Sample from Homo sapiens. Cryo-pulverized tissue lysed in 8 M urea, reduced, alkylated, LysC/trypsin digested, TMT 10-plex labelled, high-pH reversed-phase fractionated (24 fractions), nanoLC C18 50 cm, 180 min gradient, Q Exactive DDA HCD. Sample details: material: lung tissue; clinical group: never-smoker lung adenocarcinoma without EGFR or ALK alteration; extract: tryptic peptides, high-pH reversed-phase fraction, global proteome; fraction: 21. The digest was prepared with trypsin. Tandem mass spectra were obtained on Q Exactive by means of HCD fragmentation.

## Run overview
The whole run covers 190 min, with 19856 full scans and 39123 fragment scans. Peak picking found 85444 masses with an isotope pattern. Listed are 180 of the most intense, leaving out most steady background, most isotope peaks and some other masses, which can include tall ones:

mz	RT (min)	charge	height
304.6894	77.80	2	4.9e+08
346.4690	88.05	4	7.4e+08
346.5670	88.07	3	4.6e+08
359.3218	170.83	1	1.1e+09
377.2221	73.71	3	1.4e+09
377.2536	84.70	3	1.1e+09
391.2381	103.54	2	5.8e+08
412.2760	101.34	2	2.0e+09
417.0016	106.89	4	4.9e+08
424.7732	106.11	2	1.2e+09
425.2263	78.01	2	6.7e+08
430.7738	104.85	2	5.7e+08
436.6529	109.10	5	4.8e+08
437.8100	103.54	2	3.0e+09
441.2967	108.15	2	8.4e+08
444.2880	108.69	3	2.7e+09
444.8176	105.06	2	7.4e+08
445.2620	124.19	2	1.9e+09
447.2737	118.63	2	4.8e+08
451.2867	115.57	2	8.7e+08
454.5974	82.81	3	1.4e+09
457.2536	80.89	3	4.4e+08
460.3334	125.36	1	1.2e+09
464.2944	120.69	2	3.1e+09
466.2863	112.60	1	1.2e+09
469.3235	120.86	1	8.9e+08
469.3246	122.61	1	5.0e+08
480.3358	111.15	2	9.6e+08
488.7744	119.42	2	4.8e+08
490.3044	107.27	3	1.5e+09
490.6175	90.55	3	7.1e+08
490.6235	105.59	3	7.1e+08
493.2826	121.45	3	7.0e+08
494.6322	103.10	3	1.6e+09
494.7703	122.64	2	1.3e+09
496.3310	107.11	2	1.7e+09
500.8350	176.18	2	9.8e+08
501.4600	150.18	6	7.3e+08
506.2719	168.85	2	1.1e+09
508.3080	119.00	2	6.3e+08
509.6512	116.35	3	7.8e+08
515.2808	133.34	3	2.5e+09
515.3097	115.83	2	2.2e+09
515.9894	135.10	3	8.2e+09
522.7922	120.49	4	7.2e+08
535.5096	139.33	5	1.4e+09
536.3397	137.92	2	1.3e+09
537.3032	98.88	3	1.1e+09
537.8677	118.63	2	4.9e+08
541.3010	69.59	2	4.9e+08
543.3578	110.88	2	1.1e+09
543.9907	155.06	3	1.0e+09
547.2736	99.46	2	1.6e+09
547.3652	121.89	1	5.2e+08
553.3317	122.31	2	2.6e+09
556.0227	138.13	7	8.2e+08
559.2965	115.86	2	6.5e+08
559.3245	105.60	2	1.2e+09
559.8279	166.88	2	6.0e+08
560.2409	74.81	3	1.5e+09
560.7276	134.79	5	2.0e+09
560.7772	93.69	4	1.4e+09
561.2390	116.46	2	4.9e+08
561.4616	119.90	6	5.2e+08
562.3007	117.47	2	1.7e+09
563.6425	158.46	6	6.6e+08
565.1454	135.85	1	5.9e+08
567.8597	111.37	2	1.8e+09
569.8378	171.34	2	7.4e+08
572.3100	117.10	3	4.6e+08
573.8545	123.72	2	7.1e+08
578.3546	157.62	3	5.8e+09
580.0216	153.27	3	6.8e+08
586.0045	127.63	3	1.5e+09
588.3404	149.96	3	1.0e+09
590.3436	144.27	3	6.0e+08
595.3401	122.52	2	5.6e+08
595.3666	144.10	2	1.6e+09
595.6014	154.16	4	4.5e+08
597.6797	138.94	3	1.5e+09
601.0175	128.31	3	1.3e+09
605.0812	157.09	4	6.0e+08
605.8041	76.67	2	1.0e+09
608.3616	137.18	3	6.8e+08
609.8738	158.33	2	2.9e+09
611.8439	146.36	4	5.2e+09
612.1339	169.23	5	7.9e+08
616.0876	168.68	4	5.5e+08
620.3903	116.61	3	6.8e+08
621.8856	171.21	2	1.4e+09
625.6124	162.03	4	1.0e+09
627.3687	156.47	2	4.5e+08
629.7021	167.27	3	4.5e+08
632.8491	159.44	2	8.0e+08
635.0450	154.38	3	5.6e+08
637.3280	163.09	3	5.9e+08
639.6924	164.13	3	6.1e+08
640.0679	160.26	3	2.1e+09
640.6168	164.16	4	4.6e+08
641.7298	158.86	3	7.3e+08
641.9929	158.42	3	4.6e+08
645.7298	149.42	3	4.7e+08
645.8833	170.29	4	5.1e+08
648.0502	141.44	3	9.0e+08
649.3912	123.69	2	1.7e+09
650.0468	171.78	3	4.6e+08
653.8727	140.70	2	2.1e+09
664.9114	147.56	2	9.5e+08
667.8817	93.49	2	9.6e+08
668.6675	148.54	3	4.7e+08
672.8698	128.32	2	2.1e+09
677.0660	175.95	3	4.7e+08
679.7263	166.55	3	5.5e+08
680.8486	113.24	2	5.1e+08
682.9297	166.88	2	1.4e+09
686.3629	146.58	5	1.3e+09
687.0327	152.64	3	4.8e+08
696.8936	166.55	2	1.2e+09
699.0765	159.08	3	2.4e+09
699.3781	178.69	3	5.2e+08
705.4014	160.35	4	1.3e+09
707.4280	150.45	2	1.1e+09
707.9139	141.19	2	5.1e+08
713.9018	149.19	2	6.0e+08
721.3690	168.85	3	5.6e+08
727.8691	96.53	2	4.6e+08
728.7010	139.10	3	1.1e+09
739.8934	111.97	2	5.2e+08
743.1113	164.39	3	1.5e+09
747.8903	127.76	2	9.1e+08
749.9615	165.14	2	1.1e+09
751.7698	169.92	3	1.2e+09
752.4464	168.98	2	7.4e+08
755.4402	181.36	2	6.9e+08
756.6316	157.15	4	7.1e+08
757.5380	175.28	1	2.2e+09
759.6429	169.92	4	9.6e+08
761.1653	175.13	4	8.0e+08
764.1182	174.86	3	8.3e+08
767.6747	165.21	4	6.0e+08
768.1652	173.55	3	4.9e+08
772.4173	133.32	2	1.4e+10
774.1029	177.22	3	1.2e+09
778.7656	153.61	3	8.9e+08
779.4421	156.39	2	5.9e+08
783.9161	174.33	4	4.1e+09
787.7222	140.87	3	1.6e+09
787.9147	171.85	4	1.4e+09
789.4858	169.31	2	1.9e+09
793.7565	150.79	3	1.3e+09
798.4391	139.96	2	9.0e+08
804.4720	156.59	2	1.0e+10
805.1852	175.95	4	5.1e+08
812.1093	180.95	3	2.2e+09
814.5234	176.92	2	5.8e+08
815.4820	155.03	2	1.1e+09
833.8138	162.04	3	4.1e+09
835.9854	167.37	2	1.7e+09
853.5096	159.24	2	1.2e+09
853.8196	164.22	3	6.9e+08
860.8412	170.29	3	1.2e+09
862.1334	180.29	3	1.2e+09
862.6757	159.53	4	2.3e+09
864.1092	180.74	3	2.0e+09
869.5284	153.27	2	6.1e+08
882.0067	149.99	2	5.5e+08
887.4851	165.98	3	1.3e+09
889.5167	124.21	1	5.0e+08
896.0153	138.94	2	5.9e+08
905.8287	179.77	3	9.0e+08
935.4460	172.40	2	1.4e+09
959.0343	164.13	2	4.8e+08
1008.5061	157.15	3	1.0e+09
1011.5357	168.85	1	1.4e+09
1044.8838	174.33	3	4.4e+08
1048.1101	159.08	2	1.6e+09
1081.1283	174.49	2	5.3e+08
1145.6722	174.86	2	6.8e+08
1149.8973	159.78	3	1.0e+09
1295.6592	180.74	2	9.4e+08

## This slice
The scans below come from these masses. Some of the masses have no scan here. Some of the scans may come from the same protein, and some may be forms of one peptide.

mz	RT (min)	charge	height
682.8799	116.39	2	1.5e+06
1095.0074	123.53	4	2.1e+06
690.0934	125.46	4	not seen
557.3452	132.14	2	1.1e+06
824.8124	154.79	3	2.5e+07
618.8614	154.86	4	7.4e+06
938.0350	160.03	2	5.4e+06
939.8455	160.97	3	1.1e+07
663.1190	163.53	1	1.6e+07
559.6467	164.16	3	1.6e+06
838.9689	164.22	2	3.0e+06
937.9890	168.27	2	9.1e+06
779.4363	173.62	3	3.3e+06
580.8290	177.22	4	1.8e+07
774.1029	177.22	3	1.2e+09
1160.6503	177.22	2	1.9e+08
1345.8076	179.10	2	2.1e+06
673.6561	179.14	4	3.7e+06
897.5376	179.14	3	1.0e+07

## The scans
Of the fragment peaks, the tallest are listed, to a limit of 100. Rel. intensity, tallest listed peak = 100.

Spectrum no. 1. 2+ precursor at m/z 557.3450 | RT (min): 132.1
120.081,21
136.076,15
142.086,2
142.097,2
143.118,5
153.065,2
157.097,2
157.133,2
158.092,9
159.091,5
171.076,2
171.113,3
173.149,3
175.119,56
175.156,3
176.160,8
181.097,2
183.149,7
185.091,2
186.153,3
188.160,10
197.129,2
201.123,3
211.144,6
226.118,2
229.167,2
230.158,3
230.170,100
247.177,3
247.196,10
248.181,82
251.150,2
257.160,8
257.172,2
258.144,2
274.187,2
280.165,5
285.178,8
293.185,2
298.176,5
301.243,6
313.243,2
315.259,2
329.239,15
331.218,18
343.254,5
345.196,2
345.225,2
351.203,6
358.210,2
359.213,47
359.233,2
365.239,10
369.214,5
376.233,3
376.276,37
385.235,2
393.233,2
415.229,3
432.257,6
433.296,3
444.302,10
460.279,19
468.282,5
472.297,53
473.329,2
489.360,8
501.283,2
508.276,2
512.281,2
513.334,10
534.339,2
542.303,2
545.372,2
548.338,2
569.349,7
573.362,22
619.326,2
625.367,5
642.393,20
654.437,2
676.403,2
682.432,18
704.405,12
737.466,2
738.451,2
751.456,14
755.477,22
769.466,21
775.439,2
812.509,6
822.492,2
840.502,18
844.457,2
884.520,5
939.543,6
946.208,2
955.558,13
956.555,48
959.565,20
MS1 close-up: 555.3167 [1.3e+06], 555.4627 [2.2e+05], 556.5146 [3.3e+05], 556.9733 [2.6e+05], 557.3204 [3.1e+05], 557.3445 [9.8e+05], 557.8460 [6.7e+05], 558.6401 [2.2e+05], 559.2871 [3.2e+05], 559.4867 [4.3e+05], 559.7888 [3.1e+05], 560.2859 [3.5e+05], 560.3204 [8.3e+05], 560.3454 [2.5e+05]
Possible identities:
  [+229.1629]-ELPLSAVR: 99%
Assigned peaks: 158.092 = y(1)-NH3, 175.119 = y(1), 230.170 = intact tag, 257.160 = y(2)-NH3, 258.144 = internal SAV, 274.187 = y(2), 280.165 = internal PLS-H2O, 298.176 = internal PLS, 331.218 = a(1), 345.225 = y(3), 359.213 = b(1), 369.214 = internal PLSA, 415.229 = y(4)-NH3, 432.257 = y(4), 444.302 = a(2), 468.282 = internal PLSAV, 472.297 = b(2), 548.338 = prec-H2O²⁺, 569.349 = b(3), 625.367 = y(6)-NH3, 642.393 = y(6), 654.437 = a(4), 682.432 = b(4), 737.466 = y(7)-H2O, 738.451 = y(7)-NH3, 751.456 = b(5)-H2O, 755.477 = y(7), 769.466 = b(5), 812.509 = a(6), 822.492 = b(6)-H2O, 840.502 = b(6)

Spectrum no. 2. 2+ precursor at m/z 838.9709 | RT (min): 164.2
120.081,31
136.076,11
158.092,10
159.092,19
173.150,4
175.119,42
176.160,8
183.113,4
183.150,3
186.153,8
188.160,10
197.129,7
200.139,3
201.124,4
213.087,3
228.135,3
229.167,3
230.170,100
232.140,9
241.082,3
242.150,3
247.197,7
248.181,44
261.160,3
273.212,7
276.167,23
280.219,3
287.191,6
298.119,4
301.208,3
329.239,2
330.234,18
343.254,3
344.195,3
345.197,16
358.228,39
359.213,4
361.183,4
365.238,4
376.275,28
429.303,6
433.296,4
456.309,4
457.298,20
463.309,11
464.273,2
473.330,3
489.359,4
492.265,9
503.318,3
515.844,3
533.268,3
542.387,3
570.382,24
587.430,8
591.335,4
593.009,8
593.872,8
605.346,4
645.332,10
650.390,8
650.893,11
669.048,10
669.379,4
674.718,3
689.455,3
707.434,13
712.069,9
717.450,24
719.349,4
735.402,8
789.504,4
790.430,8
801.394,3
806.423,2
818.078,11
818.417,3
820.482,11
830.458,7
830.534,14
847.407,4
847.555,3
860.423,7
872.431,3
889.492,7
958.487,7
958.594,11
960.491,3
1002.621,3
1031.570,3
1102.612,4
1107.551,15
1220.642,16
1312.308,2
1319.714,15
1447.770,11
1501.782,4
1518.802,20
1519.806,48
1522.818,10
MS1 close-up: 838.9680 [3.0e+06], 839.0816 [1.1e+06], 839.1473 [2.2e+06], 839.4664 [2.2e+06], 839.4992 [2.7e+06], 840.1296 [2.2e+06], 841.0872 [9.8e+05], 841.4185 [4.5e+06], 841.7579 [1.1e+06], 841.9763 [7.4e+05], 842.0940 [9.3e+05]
Possible identities:
  [+229.1629]-QVLFLQWQETR: 99%
Assigned peaks: 120.081 = F immonium, 158.092 = y(1)-NH3, 159.092 = W immonium, 175.119 = y(1), 230.170 = intact tag, 276.167 = y(2), 330.234 = a(1), 358.228 = b(1), 429.303 = a(2), 457.298 = b(2), 533.268 = y(4), 542.387 = a(3), 570.382 = b(3), 689.455 = a(4), 717.450 = b(4), 719.349 = y(5), 830.458 = prec-NH3²⁺, 830.534 = b(5), 847.407 = y(6), 958.594 = b(6), 960.491 = y(7), 1107.551 = y(8), 1220.642 = y(9), 1319.714 = y(10)

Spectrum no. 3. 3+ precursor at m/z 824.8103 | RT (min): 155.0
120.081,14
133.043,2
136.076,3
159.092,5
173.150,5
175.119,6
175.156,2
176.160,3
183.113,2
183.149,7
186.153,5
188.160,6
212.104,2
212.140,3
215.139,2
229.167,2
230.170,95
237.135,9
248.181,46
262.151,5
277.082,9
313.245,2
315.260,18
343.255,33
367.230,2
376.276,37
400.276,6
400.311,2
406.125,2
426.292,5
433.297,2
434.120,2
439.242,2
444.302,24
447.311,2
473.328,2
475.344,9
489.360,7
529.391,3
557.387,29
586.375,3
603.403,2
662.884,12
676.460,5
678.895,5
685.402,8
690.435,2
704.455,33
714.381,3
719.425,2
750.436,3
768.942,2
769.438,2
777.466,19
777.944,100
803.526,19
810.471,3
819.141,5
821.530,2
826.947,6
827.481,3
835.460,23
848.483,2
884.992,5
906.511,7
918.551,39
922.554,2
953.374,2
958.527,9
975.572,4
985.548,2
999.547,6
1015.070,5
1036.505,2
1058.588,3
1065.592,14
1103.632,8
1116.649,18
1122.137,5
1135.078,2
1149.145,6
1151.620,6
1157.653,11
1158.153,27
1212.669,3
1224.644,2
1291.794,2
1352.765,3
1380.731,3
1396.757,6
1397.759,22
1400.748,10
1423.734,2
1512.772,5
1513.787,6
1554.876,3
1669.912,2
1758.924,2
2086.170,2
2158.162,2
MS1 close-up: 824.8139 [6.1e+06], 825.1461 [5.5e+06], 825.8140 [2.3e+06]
Possible identities:
  [+229.1629]-LTLFVN[+0.9840]GQPRPLESSQVK[+229.1629]: 99%
Assigned peaks: 120.081 = F immonium, 215.139 = internal TL, 230.170 = intact tag, 315.260 = a(1), 343.255 = b(1), 376.276 = y(1), 426.292 = b(2)-H2O, 439.242 = internal GQPR, 444.302 = b(2), 475.344 = y(2), 529.391 = a(3), 557.387 = b(3), 586.375 = y(3)-NH3, 603.403 = y(3), 676.460 = a(4), 678.895 = b(10)²⁺, 685.402 = y(10)²⁺, 690.435 = y(4), 704.455 = b(4), 768.942 = y(12)-H2O²⁺, 769.438 = y(12)-NH3²⁺, 777.466 = y(5), 777.944 = y(12)²⁺, 803.526 = b(5), 819.141 = prec-NH3³⁺, 826.947 = y(13)-NH3²⁺, 835.460 = y(13)²⁺, 848.483 = b(13)²⁺, 884.992 = y(14)²⁺, 906.511 = y(6), 918.551 = b(6), 958.527 = y(15)²⁺, 975.572 = b(7), 999.547 = b(16)²⁺, 1015.070 = y(16)²⁺, 1065.592 = y(17)²⁺, 1103.632 = b(8), 1116.649 = y(8), 1352.765 = y(10)-NH3, 1554.876 = y(12), 1669.912 = y(13)

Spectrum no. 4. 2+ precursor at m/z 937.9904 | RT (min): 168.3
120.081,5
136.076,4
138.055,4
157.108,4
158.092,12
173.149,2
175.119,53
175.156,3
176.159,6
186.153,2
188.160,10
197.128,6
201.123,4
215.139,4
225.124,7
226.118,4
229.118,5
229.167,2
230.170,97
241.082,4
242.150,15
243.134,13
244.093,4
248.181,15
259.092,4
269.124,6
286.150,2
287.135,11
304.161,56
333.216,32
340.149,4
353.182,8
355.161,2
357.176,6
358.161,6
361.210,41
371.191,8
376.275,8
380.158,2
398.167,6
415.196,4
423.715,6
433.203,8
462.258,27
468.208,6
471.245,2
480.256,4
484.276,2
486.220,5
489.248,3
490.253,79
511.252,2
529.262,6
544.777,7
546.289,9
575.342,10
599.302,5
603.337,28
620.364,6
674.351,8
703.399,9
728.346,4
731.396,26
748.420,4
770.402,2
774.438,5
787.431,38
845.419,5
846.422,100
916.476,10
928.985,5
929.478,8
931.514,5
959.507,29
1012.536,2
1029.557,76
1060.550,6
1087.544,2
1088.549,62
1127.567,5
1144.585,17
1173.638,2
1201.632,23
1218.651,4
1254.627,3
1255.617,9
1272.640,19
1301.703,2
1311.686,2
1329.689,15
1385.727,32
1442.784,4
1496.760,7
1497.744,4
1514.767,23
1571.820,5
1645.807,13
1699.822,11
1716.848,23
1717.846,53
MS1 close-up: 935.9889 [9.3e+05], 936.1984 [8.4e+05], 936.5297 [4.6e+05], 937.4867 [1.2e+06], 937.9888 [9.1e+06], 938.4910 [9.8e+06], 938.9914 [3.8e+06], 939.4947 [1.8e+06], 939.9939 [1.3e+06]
Possible identities:
  [+229.1629]-MELQDLELQLEER: 99%
Assigned peaks: 157.108 = y(1)-H2O, 158.092 = y(1)-NH3, 175.119 = y(1), 201.123 = internal DL-CO, 215.139 = internal EL-CO, 225.124 = internal EL-H2O, 229.118 = internal DL, 230.170 = intact tag, 241.082 = internal EE-H2O, 242.150 = internal LQ, 243.134 = internal EL, 244.093 = internal QD, 259.092 = internal EE, 286.150 = y(2)-H2O, 287.135 = y(2)-NH3, 304.161 = y(2), 333.216 = a(1), 340.149 = internal DLE-H2O, 353.182 = internal ELQ-H2O, 357.176 = internal LQD, 358.161 = internal DLE, 361.210 = b(1), 371.191 = internal ELQ, 415.196 = y(3)-H2O, 433.203 = y(3), 462.258 = a(2), 471.245 = internal DLEL, 484.276 = internal LELQ, 486.220 = internal ELQD, 490.253 = b(2), 529.262 = y(4)-NH3, 546.289 = y(4), 575.342 = a(3), 603.337 = b(3), 674.351 = y(5), 703.399 = a(4), 731.396 = b(4), 770.402 = y(6)-NH3, 787.431 = y(6), 846.422 = b(5), 916.476 = y(7), 928.985 = prec-H2O²⁺, 929.478 = prec-NH3²⁺, 931.514 = a(6), 959.507 = b(6), 1012.536 = y(8)-NH3, 1029.557 = y(8), 1060.550 = a(7), 1088.549 = b(7), 1127.567 = y(9)-NH3, 1144.585 = y(9), 1173.638 = a(8), 1201.632 = b(8), 1254.627 = y(10)-H2O, 1255.617 = y(10)-NH3, 1272.640 = y(10), 1301.703 = a(9), 1311.686 = b(9)-H2O, 1329.689 = b(9), 1385.727 = y(11), 1442.784 = b(10), 1496.760 = y(12)-H2O, 1497.744 = y(12)-NH3, 1514.767 = y(12), 1571.820 = b(11)

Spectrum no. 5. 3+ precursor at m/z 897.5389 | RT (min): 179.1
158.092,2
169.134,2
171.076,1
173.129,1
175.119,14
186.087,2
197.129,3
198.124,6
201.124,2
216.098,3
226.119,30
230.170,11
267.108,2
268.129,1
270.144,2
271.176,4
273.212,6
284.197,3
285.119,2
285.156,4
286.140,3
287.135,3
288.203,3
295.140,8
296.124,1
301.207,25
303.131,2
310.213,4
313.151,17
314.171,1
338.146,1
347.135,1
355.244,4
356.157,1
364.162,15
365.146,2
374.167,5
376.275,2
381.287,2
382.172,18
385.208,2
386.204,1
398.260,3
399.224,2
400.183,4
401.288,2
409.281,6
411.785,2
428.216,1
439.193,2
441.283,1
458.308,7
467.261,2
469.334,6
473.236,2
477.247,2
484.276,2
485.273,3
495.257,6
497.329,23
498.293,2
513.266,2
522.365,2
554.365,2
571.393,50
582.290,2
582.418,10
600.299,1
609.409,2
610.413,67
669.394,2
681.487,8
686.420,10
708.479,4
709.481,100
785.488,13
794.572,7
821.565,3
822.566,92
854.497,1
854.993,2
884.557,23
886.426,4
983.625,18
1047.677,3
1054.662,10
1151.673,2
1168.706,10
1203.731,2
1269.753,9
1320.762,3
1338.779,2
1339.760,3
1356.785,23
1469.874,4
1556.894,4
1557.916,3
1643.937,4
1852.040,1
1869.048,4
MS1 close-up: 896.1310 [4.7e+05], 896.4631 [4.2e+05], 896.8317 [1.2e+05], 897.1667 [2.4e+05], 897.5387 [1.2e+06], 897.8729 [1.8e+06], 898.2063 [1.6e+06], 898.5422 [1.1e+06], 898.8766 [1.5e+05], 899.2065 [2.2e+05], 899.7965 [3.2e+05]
Possible identities:
  [+229.1629]-APVIVIPQSSISTNAVVVDLGLIR: 99%
Assigned peaks: 158.092 = y(1)-NH3, 169.134 = internal PV-CO, 173.129 = internal SI-CO, 175.119 = y(1), 186.087 = internal NA, 197.129 = internal PV, 198.124 = internal PQ-CO, 201.124 = internal SI, 216.098 = internal QS, 226.119 = internal PQ, 230.170 = intact tag, 271.176 = y(2)-NH3, 273.212 = a(1), 284.197 = internal LGL, 285.119 = internal QSS-H2O, 285.156 = internal NAV, 286.140 = internal DLG, 287.135 = internal TNA, 288.203 = y(2), 295.140 = internal PQS-H2O, 301.207 = b(1), 303.131 = internal QSS, 310.213 = internal PVI, 313.151 = internal PQS, 314.171 = internal VVD, 374.167 = internal STNA, 385.208 = internal VDLG, 386.204 = internal TNAV, 398.260 = b(2), 399.224 = internal DLGL, 400.183 = internal PQSS, 401.288 = y(3), 409.281 = internal PVIV, 441.283 = y(4)-NH3, 458.308 = y(4), 469.334 = a(3), 497.329 = b(3), 513.266 = internal PQSSI, 522.365 = internal PVIVI, 554.365 = y(5)-NH3, 571.393 = y(5), 582.418 = a(4), 600.299 = internal PQSSIS, 610.413 = b(4), 669.394 = y(6)-NH3, 681.487 = a(5), 686.420 = y(6), 709.481 = b(5), 785.488 = y(7), 794.572 = a(6), 822.566 = b(6), 884.557 = y(8), 983.625 = y(9), 1047.677 = b(8), 1054.662 = y(10), 1151.673 = y(11)-NH3, 1168.706 = y(11), 1203.731 = b(10)-H2O, 1269.753 = y(12), 1338.779 = y(13)-H2O, 1339.760 = y(13)-NH3, 1356.785 = y(13), 1469.874 = y(14), 1556.894 = y(15), 1643.937 = y(16), 1869.048 = y(18)

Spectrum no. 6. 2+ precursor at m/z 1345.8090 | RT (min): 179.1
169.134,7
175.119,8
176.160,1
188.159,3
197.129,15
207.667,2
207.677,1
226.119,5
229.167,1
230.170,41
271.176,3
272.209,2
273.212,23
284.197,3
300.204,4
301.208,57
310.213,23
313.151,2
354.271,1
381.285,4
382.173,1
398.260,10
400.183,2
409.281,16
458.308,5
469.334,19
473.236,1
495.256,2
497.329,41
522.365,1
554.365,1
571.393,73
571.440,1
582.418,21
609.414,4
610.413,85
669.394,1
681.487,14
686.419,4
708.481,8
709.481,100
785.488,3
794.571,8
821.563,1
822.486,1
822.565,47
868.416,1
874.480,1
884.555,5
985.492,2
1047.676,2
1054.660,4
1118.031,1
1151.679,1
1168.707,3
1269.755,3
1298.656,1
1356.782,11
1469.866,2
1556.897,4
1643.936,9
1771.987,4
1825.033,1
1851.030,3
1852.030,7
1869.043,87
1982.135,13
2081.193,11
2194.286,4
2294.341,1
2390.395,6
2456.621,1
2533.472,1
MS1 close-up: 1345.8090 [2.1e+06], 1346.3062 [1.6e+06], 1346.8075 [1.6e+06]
The same neutral mass as scan 5, in a different charge state and at about the same time. Shared peaks include scan 5's y(10), y(11), y(12), y(13), y(14), y(15), y(16) and y(18).
Possible identities:
  [+229.1629]-APVIVIPQSSISTNAVVVDLGLIR: 99%
Assigned peaks: 169.134 = internal PV-CO, 175.119 = y(1), 197.129 = internal PV, 226.119 = internal PQ, 230.170 = intact tag, 271.176 = y(2)-NH3, 273.212 = a(1), 284.197 = internal LGL, 301.208 = b(1), 310.213 = internal PVI, 313.151 = internal PQS, 398.260 = b(2), 400.183 = internal PQSS, 409.281 = internal PVIV, 458.308 = y(4), 469.334 = a(3), 497.329 = b(3), 522.365 = internal PVIVI, 554.365 = y(5)-NH3, 571.393 = y(5), 582.418 = a(4), 610.413 = b(4), 669.394 = y(6)-NH3, 681.487 = a(5), 686.419 = y(6), 709.481 = b(5), 785.488 = y(7), 794.571 = a(6), 822.565 = b(6), 884.555 = y(8), 1047.676 = b(8), 1054.660 = y(10), 1151.679 = y(11)-NH3, 1168.707 = y(11), 1269.755 = y(12), 1356.782 = y(13), 1469.866 = y(14), 1556.897 = y(15), 1643.936 = y(16), 1771.987 = y(17), 1851.030 = y(18)-H2O, 1852.030 = y(18)-NH3, 1869.043 = y(18), 1982.135 = y(19), 2081.193 = y(20), 2194.286 = y(21), 2390.395 = y(23)

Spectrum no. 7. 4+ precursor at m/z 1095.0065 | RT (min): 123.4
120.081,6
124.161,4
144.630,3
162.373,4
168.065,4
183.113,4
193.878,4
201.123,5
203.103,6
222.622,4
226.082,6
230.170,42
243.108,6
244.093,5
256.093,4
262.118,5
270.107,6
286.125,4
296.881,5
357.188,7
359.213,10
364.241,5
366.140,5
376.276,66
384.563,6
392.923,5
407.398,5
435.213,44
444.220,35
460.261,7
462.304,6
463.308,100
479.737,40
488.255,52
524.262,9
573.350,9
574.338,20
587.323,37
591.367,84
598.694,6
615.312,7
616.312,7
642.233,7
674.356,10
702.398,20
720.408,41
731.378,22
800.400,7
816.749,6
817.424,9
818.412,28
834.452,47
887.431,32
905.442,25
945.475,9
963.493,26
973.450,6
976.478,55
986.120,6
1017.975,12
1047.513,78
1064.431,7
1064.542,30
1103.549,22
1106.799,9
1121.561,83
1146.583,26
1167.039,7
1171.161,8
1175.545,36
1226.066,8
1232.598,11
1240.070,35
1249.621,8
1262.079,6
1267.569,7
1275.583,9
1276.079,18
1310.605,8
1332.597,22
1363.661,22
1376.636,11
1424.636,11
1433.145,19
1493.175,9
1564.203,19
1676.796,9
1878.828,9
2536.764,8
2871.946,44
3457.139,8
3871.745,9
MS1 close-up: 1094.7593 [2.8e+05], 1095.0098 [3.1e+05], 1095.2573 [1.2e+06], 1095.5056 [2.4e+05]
Possible identities:
  [+229.1629]-EEVSGSSAAVTENADSDRISDEANSNFNQGTENEQSK[+229.1629] at M+2: 85%
  [+229.1629]-EEVSGSSAAVTENADSDRISDEANSN[+0.9840]FNQGTENEQSK[+229.1629] at M+1: 5%
  [+229.1629]-EEVSGSSAAVTENADSDRISDEANSNFN[+0.9840]QGTENEQSK[+229.1629] at M+1: 5%
The 1 Da shift has two readings: isotope or deamidation.
Assigned peaks (best match): 120.081 = F immonium, 183.113 = internal VT-H2O, 201.123 = internal VT, 226.082 = internal EN-H2O, 230.170 = intact tag, 243.108 = internal NQ, 244.093 = internal EN, 262.118 = internal NF, 359.213 = b(1), 376.276 = y(1), 460.261 = a(2), 463.308 = y(2), 488.255 = b(2), 524.262 = y(7)-NH3²⁺, 573.350 = y(3)-H2O, 574.338 = y(3)-NH3, 587.323 = b(3), 591.367 = y(3), 616.312 = y(9)-H2O²⁺, 674.356 = b(4), 702.398 = y(4)-H2O, 720.408 = y(4), 731.378 = b(5), 800.400 = b(6)-H2O, 817.424 = y(5)-NH3, 818.412 = b(6), 834.452 = y(5), 887.431 = b(7)-H2O, 905.442 = b(7), 945.475 = y(6)-H2O, 963.493 = y(6), 976.478 = b(8), 1017.975 = b(18)²⁺, 1047.513 = b(9), 1064.542 = y(7), 1103.549 = y(8)-H2O, 1121.561 = y(8), 1146.583 = b(10), 1167.039 = b(21)-NH3²⁺, 1175.545 = b(21)²⁺, 1232.598 = y(9)-NH3, 1240.070 = b(22)²⁺, 1249.621 = y(9), 1275.583 = b(23)²⁺, 1276.079 = b(23)²⁺ 13C, 1332.597 = b(24)²⁺, 1363.661 = y(10), 1424.636 = b(26)-NH3²⁺, 1433.145 = b(26)²⁺, 1878.828 = b(17)

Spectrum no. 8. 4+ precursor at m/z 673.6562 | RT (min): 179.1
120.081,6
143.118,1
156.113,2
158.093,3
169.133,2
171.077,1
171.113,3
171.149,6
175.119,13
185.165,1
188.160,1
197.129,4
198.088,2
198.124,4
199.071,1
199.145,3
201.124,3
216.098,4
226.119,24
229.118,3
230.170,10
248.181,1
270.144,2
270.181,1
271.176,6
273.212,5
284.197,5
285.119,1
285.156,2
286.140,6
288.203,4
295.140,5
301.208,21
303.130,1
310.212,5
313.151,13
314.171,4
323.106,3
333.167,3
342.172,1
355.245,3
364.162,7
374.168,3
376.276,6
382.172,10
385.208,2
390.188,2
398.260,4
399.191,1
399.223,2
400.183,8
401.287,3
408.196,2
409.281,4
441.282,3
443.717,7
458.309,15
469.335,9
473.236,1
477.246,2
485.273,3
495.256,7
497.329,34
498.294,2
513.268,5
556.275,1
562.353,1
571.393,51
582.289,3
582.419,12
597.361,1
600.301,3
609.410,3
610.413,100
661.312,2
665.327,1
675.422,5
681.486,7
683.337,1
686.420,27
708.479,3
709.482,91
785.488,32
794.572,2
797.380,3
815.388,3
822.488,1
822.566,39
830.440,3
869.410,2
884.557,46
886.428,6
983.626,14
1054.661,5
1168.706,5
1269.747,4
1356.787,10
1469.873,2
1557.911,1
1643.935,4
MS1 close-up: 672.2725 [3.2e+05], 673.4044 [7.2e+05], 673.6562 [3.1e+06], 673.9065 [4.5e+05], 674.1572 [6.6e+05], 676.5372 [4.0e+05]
Possible identities:
  [+229.1629]-APVIVIPQSSISTNAVVVDLGLIR at M+1: 99%
Assigned peaks: 143.118 = internal AV-CO, 158.093 = y(1)-NH3, 169.133 = internal PV-CO, 171.113 = internal AV, 171.149 = internal VV-CO, 175.119 = y(1), 197.129 = internal PV, 198.088 = internal QS-H2O, 198.124 = internal PQ-CO, 199.145 = internal VV, 201.124 = internal SI, 216.098 = internal QS, 226.119 = internal PQ, 229.118 = internal DL, 230.170 = intact tag, 270.181 = internal AVV, 271.176 = y(2)-NH3, 273.212 = a(1), 284.197 = internal LGL, 285.119 = internal QSS-H2O, 285.156 = internal NAV, 286.140 = internal DLG, 288.203 = y(2), 295.140 = internal PQS-H2O, 301.208 = b(1), 303.130 = internal QSS, 310.212 = internal PVI, 313.151 = internal PQS, 314.171 = internal VVD, 374.168 = internal STNA, 385.208 = internal VDLG, 398.260 = b(2), 399.223 = internal DLGL, 400.183 = internal PQSS, 401.287 = y(3), 409.281 = internal PVIV, 441.282 = y(4)-NH3, 458.309 = y(4), 469.335 = a(3), 497.329 = b(3), 513.268 = internal PQSSI, 571.393 = y(5), 582.419 = a(4), 600.301 = internal PQSSIS, 610.413 = b(4), 681.486 = a(5), 686.420 = y(6), 709.482 = b(5), 785.488 = y(7), 794.572 = a(6), 822.566 = b(6), 884.557 = y(8), 983.626 = y(9), 1054.661 = y(10), 1168.706 = y(11), 1269.747 = y(12), 1356.787 = y(13), 1469.873 = y(14), 1643.935 = y(16)

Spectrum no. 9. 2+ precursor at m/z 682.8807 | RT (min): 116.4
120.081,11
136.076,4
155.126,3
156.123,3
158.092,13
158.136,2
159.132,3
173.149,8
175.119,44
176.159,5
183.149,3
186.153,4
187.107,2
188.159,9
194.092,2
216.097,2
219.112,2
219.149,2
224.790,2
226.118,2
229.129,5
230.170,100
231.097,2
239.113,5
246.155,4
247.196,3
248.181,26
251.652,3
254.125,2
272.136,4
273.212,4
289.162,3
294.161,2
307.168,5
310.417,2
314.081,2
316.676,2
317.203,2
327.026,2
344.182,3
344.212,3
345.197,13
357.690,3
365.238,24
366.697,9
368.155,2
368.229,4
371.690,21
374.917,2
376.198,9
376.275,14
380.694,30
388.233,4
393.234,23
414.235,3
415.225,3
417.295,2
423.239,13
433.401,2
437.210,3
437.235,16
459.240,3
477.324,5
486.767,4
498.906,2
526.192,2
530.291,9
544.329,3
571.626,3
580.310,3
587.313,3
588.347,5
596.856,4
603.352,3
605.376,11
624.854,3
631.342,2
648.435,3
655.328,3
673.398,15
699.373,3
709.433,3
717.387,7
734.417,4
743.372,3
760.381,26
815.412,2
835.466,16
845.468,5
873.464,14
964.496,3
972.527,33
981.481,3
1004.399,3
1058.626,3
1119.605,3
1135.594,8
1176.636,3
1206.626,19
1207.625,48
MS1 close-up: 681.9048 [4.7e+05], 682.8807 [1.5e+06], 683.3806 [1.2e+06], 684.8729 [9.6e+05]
Possible identities:
  [+229.1629]-YHTEIVFAR: 99%
Assigned peaks: 120.081 = F immonium, 136.076 = Y immonium, 158.092 = y(1)-NH3, 175.119 = y(1), 219.112 = internal FA, 229.129 = y(2)-NH3, 230.170 = intact tag, 231.097 = internal TE, 239.113 = internal HT, 246.155 = y(2), 344.182 = internal TEI, 365.238 = a(1), 368.155 = internal HTE, 371.690 = b(4)-H2O²⁺, 376.198 = y(3)-NH3, 380.694 = b(4)²⁺, 393.234 = b(1), 437.235 = b(5)²⁺, 486.767 = b(6)²⁺, 530.291 = b(2), 588.347 = y(5)-NH3, 605.376 = y(5), 631.342 = b(3), 717.387 = y(6)-NH3, 734.417 = y(6), 760.381 = b(4), 835.466 = y(7), 845.468 = a(5), 873.464 = b(5), 972.527 = b(6), 1119.605 = b(7)

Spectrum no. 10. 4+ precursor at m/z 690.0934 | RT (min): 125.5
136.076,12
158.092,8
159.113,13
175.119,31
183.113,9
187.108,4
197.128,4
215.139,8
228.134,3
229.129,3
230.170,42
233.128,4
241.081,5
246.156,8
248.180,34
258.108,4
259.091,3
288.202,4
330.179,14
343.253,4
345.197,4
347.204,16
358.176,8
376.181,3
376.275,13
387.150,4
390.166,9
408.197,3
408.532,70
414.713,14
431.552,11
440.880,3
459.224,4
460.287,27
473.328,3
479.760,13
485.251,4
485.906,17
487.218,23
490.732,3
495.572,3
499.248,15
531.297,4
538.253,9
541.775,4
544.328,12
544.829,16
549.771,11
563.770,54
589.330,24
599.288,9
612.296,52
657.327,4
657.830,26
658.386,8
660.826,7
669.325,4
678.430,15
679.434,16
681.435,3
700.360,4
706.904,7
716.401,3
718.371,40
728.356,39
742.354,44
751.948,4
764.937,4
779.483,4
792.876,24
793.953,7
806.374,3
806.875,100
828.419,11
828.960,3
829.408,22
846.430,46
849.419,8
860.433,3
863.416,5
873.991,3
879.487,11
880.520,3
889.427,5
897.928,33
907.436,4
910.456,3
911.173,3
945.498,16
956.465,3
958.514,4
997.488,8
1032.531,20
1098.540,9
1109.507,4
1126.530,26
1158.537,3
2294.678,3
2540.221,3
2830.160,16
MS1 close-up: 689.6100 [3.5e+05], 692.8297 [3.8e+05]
Possible identities:
  [+229.1629]-DTEREHEPPYEISVQEEITAR: 99%
Assigned peaks: 136.076 = Y immonium, 158.092 = y(1)-NH3, 159.113 = internal SV-CO, 175.119 = y(1), 187.108 = internal SV, 197.128 = internal IT-H2O, 215.139 = internal IT, 228.134 = internal VQ, 229.129 = y(2)-NH3, 230.170 = intact tag, 241.081 = internal EE-H2O, 246.156 = y(2), 258.108 = internal QE, 259.091 = internal EE, 330.179 = y(3)-NH3, 345.197 = b(1), 347.204 = y(3), 358.176 = internal PPY, 376.181 = b(7)³⁺, 387.150 = internal QEE, 390.166 = internal PYE, 408.532 = b(8)³⁺, 414.713 = y(7)-H2O²⁺, 440.880 = b(9)³⁺, 460.287 = y(4), 487.218 = internal EPPY, 490.732 = b(6)-NH3²⁺, 499.248 = b(6)²⁺, 538.253 = b(11)³⁺, 563.770 = b(7)²⁺, 589.330 = y(5), 612.296 = b(8)²⁺, 660.826 = b(9)²⁺, 700.360 = y(6)-H2O, 718.371 = y(6), 728.356 = y(18)³⁺, 742.354 = b(10)²⁺, 806.875 = b(11)²⁺, 828.419 = y(7)-H2O, 829.408 = y(7)-NH3, 846.430 = y(7), 860.433 = b(5), 863.416 = b(12)²⁺, 897.928 = b(13)-H2O²⁺, 945.498 = y(8), 956.465 = b(14)²⁺, 997.488 = b(6), 1032.531 = y(9), 1098.540 = a(7), 1109.507 = b(7)-NH3, 1126.530 = b(7)

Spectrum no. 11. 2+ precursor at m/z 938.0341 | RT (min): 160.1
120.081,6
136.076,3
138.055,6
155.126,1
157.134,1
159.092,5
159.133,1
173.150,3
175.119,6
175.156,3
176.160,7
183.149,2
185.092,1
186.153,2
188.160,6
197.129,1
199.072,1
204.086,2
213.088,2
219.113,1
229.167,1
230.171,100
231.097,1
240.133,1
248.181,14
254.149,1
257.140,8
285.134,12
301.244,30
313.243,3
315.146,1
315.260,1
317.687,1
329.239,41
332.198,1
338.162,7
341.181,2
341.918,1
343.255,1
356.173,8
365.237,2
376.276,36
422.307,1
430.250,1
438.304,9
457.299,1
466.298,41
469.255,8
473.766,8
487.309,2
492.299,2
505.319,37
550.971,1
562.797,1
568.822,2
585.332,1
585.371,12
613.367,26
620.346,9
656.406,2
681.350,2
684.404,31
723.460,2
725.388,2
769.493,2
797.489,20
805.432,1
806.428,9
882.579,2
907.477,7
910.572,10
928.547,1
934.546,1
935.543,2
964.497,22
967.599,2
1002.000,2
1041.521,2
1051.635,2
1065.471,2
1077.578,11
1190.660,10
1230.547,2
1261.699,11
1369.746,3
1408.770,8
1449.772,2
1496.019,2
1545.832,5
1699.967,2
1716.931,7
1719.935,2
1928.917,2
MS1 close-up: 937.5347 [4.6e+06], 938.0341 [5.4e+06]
Possible identities:
  [+229.1629]-VHFALLGTWDEK[+229.1629] at M+1: 99%
Assigned peaks: 120.081 = F immonium, 159.092 = W immonium, 219.113 = internal FA, 230.171 = intact tag, 257.140 = internal HF-CO, 285.134 = internal HF, 301.244 = a(1), 329.239 = b(1), 332.198 = internal FAL, 356.173 = internal HFA, 376.276 = y(1), 438.304 = a(2), 466.298 = b(2), 469.255 = internal HFAL, 487.309 = y(2)-H2O, 505.319 = y(2), 585.371 = a(3), 613.367 = b(3), 620.346 = y(3), 656.406 = a(4), 684.404 = b(4), 769.493 = a(5), 797.489 = b(5), 806.428 = y(4), 882.579 = a(6), 907.477 = y(5), 910.572 = b(6), 964.497 = y(6), 967.599 = b(7), 1077.578 = y(7), 1190.660 = y(8), 1261.699 = y(9), 1369.746 = b(10), 1408.770 = y(10), 1545.832 = y(11)

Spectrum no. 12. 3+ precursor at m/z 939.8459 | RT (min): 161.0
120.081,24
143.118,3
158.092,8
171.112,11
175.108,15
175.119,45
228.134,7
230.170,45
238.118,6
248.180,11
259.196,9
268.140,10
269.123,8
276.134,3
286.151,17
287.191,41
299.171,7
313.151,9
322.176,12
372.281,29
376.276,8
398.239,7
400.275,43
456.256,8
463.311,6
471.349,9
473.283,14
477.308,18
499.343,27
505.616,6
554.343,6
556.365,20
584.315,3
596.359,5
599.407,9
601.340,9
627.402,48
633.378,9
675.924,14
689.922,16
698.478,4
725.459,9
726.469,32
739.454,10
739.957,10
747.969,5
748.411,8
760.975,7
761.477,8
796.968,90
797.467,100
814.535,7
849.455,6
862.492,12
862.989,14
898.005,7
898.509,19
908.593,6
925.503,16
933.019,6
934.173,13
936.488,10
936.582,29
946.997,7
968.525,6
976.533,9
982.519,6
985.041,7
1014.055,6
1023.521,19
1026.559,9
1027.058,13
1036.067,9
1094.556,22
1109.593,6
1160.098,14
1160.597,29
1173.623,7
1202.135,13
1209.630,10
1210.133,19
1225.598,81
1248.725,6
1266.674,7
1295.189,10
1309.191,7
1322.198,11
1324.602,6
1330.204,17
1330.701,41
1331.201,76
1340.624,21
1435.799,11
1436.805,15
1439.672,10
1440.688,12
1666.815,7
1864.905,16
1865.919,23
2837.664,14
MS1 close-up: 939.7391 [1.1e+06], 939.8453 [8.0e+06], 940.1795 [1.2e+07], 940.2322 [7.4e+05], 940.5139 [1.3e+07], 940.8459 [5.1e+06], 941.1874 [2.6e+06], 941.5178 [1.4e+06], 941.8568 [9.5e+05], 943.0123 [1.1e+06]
Possible identities:
  [+229.1629]-GLVGAVARPTGGIVDMASSTFQGIQR: 99%
Assigned peaks: 120.081 = F immonium, 143.118 = internal AV-CO, 158.092 = y(1)-NH3, 171.112 = internal AV, 175.119 = y(1), 228.134 = internal VGA, 230.170 = intact tag, 259.196 = a(1), 276.134 = internal FQ, 286.151 = y(2)-NH3, 287.191 = b(1), 299.171 = internal QGI, 313.151 = internal PTGG, 372.281 = a(2), 400.275 = b(2), 456.256 = y(4)-NH3, 471.349 = a(3), 473.283 = y(4), 477.308 = b(8)²⁺, 499.343 = b(3), 556.365 = b(4), 584.315 = y(5)-NH3, 596.359 = b(11)-NH3²⁺, 599.407 = a(5), 601.340 = y(5), 627.402 = b(5), 633.378 = b(12)²⁺, 689.922 = b(13)²⁺, 698.478 = a(6), 726.469 = b(6), 739.454 = b(14)²⁺, 739.957 = b(14)²⁺ 13C, 748.411 = y(6), 796.968 = b(15)²⁺, 797.467 = b(15)²⁺ 13C, 849.455 = y(7), 862.492 = b(16)²⁺, 862.989 = b(16)²⁺ 13C, 898.005 = b(17)²⁺, 934.173 = prec-NH3³⁺, 936.488 = y(8), 936.582 = b(8)-NH3, 976.533 = b(19)-NH3²⁺, 985.041 = b(19)²⁺, 1023.521 = y(9), 1026.559 = b(20)-H2O²⁺, 1027.058 = b(20)-NH3²⁺, 1094.556 = y(10), 1160.098 = y(23)²⁺, 1160.597 = y(23)²⁺ 13C, 1209.630 = y(24)²⁺, 1210.133 = y(24)²⁺ 13C, 1225.598 = y(11), 1248.725 = b(12)-NH3, 1322.198 = b(25)²⁺, 1340.624 = y(12), 1666.815 = y(16), 1864.905 = y(18), 1865.919 = y(18) 13C

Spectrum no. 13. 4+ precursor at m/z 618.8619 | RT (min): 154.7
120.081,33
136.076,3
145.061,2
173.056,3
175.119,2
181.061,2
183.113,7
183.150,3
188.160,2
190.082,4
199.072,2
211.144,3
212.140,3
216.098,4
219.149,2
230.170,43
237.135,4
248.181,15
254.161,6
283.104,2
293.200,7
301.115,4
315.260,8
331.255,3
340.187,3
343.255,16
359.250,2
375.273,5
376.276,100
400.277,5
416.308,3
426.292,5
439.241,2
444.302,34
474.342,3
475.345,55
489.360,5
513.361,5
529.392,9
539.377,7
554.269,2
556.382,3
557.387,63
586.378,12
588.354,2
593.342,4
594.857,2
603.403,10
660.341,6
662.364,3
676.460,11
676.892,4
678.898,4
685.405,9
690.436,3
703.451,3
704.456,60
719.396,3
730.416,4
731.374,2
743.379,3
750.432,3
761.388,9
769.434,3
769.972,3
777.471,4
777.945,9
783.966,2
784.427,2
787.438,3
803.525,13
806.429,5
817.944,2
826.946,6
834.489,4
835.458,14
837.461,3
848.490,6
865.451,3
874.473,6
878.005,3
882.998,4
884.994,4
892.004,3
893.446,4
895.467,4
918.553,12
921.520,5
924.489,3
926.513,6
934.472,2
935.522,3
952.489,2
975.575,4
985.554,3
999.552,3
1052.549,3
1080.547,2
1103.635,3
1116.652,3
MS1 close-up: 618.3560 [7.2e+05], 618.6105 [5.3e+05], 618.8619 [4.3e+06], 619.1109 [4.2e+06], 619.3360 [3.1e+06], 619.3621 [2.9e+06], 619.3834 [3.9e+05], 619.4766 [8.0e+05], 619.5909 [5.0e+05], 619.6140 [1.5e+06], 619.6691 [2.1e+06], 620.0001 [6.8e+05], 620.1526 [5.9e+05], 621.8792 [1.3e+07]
The same neutral mass as scan 3, in a different charge state and at about the same time. Shared peaks include scan 3's y(3), y(4), y(5), y(8), y(10)²⁺, y(12)²⁺, y(13)²⁺ and y(14)²⁺.
Possible identities:
  [+229.1629]-LTLFVN[+0.9840]GQPRPLESSQVK[+229.1629]: 99%
Assigned peaks: 120.081 = F immonium, 145.061 = internal N[+0.9840]G-CO, 173.056 = internal N[+0.9840]G, 183.150 = internal PL-CO, 211.144 = internal PL, 216.098 = internal SQ, 230.170 = intact tag, 254.161 = internal PR, 301.115 = internal N[+0.9840]GQ, 315.260 = a(1), 340.187 = internal PLE, 343.255 = b(1), 359.250 = y(1)-NH3, 376.276 = y(1), 416.308 = a(2), 426.292 = b(2)-H2O, 439.241 = internal GQPR, 444.302 = b(2), 475.345 = y(2), 529.392 = a(3), 539.377 = b(3)-H2O, 557.387 = b(3), 586.378 = y(3)-NH3, 593.342 = internal PRPLE, 603.403 = y(3), 676.460 = a(4), 676.892 = y(10)-NH3²⁺, 678.898 = b(10)²⁺, 685.405 = y(10)²⁺, 690.436 = y(4), 704.456 = b(4), 769.434 = y(12)-NH3²⁺, 777.471 = y(5), 777.945 = y(12)²⁺, 783.966 = b(12)²⁺, 803.525 = b(5), 826.946 = y(13)-NH3²⁺, 835.458 = y(13)²⁺, 848.490 = b(13)²⁺, 882.998 = b(14)-H2O²⁺, 884.994 = y(14)²⁺, 892.004 = b(14)²⁺, 918.553 = b(6), 926.513 = b(15)-H2O²⁺, 935.522 = b(15)²⁺, 975.575 = b(7), 999.552 = b(16)²⁺, 1103.635 = b(8), 1116.652 = y(8)

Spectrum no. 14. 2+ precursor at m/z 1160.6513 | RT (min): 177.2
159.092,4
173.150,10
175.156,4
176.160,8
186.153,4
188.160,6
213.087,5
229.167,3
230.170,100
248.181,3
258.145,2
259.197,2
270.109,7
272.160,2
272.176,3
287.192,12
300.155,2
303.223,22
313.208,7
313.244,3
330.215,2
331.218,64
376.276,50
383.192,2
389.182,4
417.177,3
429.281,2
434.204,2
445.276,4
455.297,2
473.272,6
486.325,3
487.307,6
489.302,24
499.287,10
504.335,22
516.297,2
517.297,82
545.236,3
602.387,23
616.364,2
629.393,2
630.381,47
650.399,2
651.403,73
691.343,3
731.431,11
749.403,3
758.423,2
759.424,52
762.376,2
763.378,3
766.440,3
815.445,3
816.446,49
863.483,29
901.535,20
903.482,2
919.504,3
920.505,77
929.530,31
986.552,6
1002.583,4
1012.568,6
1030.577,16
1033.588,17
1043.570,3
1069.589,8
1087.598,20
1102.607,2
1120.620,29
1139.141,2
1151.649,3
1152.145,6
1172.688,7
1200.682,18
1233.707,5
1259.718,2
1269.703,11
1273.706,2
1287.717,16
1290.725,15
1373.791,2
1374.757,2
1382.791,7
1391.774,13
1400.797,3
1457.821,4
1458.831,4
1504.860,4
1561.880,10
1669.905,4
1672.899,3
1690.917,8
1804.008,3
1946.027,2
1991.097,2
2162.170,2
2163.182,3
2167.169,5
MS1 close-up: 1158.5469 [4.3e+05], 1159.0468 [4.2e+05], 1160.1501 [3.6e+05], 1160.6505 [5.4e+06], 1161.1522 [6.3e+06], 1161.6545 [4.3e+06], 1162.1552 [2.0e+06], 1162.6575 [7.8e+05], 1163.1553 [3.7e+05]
Possible identities:
  [+229.1629]-TWIEGLTGLSIGPDFQK[+229.1629]: 99%
Assigned peaks: 159.092 = W immonium, 213.087 = internal PD, 230.170 = intact tag, 258.145 = internal GLS, 270.109 = internal GPD, 272.160 = internal GLT, 300.155 = internal IEG, 303.223 = a(1), 331.218 = b(1), 376.276 = y(1), 383.192 = internal IGPD, 417.177 = internal GPDF, 486.325 = y(2)-H2O, 487.307 = y(2)-NH3, 489.302 = a(2), 499.287 = b(2)-H2O, 504.335 = y(2), 517.297 = b(2), 602.387 = a(3), 630.381 = b(3), 651.403 = y(3), 731.431 = a(4), 749.403 = y(4)-NH3, 759.424 = b(4), 816.446 = b(5), 863.483 = y(5), 901.535 = a(6), 903.482 = y(6)-NH3, 920.505 = y(6), 929.530 = b(6), 1002.583 = a(7), 1012.568 = b(7)-H2O, 1030.577 = b(7), 1033.588 = y(7), 1069.589 = b(8)-H2O, 1087.598 = b(8), 1102.607 = y(8)-H2O, 1120.620 = y(8), 1151.649 = prec-H2O²⁺, 1152.145 = prec-NH3²⁺, 1172.688 = a(9), 1200.682 = b(9), 1233.707 = y(9), 1259.718 = a(10), 1269.703 = b(10)-H2O, 1273.706 = y(10)-NH3, 1287.717 = b(10), 1290.725 = y(10), 1374.757 = y(11)-NH3, 1382.791 = b(11)-H2O, 1391.774 = y(11), 1400.797 = b(11), 1457.821 = b(12), 1458.831 = b(12) 13C, 1504.860 = y(12), 1561.880 = y(13), 1669.905 = b(14), 1672.899 = y(14)-H2O, 1690.917 = y(14), 1804.008 = y(15)

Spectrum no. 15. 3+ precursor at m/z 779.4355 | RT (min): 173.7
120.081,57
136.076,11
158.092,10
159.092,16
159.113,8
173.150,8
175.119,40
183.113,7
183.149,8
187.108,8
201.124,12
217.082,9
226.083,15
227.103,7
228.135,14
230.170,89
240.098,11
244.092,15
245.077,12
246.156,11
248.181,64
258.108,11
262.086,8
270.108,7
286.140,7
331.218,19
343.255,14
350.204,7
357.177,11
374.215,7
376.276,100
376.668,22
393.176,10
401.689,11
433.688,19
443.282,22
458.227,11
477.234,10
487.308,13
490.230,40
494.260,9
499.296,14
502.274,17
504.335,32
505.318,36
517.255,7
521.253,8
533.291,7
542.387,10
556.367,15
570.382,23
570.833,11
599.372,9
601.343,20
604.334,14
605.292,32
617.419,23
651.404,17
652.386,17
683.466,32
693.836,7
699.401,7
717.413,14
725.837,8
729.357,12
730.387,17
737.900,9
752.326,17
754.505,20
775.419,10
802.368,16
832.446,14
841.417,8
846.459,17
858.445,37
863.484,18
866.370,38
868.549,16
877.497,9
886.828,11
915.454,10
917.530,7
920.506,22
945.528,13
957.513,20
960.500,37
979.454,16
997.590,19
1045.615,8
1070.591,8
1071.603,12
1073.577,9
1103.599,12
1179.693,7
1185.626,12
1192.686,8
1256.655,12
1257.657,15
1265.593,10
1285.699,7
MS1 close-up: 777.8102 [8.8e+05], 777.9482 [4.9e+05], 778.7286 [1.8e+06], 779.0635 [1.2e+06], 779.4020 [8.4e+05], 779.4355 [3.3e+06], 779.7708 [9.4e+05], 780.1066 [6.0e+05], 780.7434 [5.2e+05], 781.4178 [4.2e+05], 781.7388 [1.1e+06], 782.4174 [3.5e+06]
Against scan 14, the neutral mass is about 16.00 Da heavier. Recurring here: scan 14's b(1), y(1), y(2), y(3), y(5) and y(6). Shifted by that mass: scan 14's b(2) to 533.291, b(4) to 775.419, b(5) to 832.446, b(6) to 945.528, b(8) to 1103.599.
Possible identities:
  [+229.1629]-TW[+15.9949]IEGLTGLSIGPDFQK[+229.1629]: 90%
Assigned peaks: 120.081 = F immonium, 159.092 = W immonium, 230.170 = intact tag, 270.108 = internal GPD, 331.218 = b(1), 376.276 = y(1), 487.308 = y(2)-NH3, 504.335 = y(2), 533.291 = b(2), 651.404 = y(3), 775.419 = b(4), 832.446 = b(5), 846.459 = y(5)-NH3, 863.484 = y(5), 917.530 = a(6), 920.506 = y(6), 945.528 = b(6), 1103.599 = b(8), 1285.699 = b(10)-H2O

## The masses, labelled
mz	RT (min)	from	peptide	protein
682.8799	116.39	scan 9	[+229.1629]-YHTEIVFAR	ATP1A1
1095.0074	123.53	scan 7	[+229.1629]-EEVSGSSAAVTENADSDRISDEANSNFNQGTENEQSK[+229.1629] at M+2	ITPRID2
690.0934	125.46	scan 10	[+229.1629]-DTEREHEPPYEISVQEEITAR	PANK4
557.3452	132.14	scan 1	[+229.1629]-ELPLSAVR	ROR1
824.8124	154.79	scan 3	[+229.1629]-LTLFVN[+0.9840]GQPRPLESSQVK[+229.1629]	TFG
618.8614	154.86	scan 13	[+229.1629]-LTLFVN[+0.9840]GQPRPLESSQVK[+229.1629]	TFG
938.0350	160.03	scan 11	[+229.1629]-VHFALLGTWDEK[+229.1629] at M+1	OSBP
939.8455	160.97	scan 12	[+229.1629]-GLVGAVARPTGGIVDMASSTFQGIQR	VPS13C
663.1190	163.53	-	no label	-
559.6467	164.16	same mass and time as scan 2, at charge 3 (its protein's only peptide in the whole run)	[+229.1629]-QVLFLQWQETR	B3GNT3 (rests on one peptide)
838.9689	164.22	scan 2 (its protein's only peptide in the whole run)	[+229.1629]-QVLFLQWQETR	B3GNT3 (rests on one peptide)
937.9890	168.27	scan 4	[+229.1629]-MELQDLELQLEER	ITPRID2
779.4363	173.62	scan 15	[+229.1629]-TW[+15.9949]IEGLTGLSIGPDFQK[+229.1629]	CNN2
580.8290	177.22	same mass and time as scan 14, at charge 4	[+229.1629]-TWIEGLTGLSIGPDFQK[+229.1629]	CNN2
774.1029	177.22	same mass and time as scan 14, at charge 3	[+229.1629]-TWIEGLTGLSIGPDFQK[+229.1629]	CNN2
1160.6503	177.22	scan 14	[+229.1629]-TWIEGLTGLSIGPDFQK[+229.1629]	CNN2
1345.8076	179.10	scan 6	[+229.1629]-APVIVIPQSSISTNAVVVDLGLIR	VPS13C
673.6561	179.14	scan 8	[+229.1629]-APVIVIPQSSISTNAVVVDLGLIR at M+1	VPS13C
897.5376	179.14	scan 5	[+229.1629]-APVIVIPQSSISTNAVVVDLGLIR	VPS13C

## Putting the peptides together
- Scans 4 and 7: 2 peptides of Protein ITPRID2 (ITPRID2, P28290). These scans cover residues 361-397 and 1013-1025 of its 1259 residues.
- Scans 5, 6, 8 and 12: 2 peptides of Intermembrane lipid transfer protein VPS13C (VPS13C, Q709C8). These scans cover residues 1247-1270 and 3558-3583 of its 3753 residues.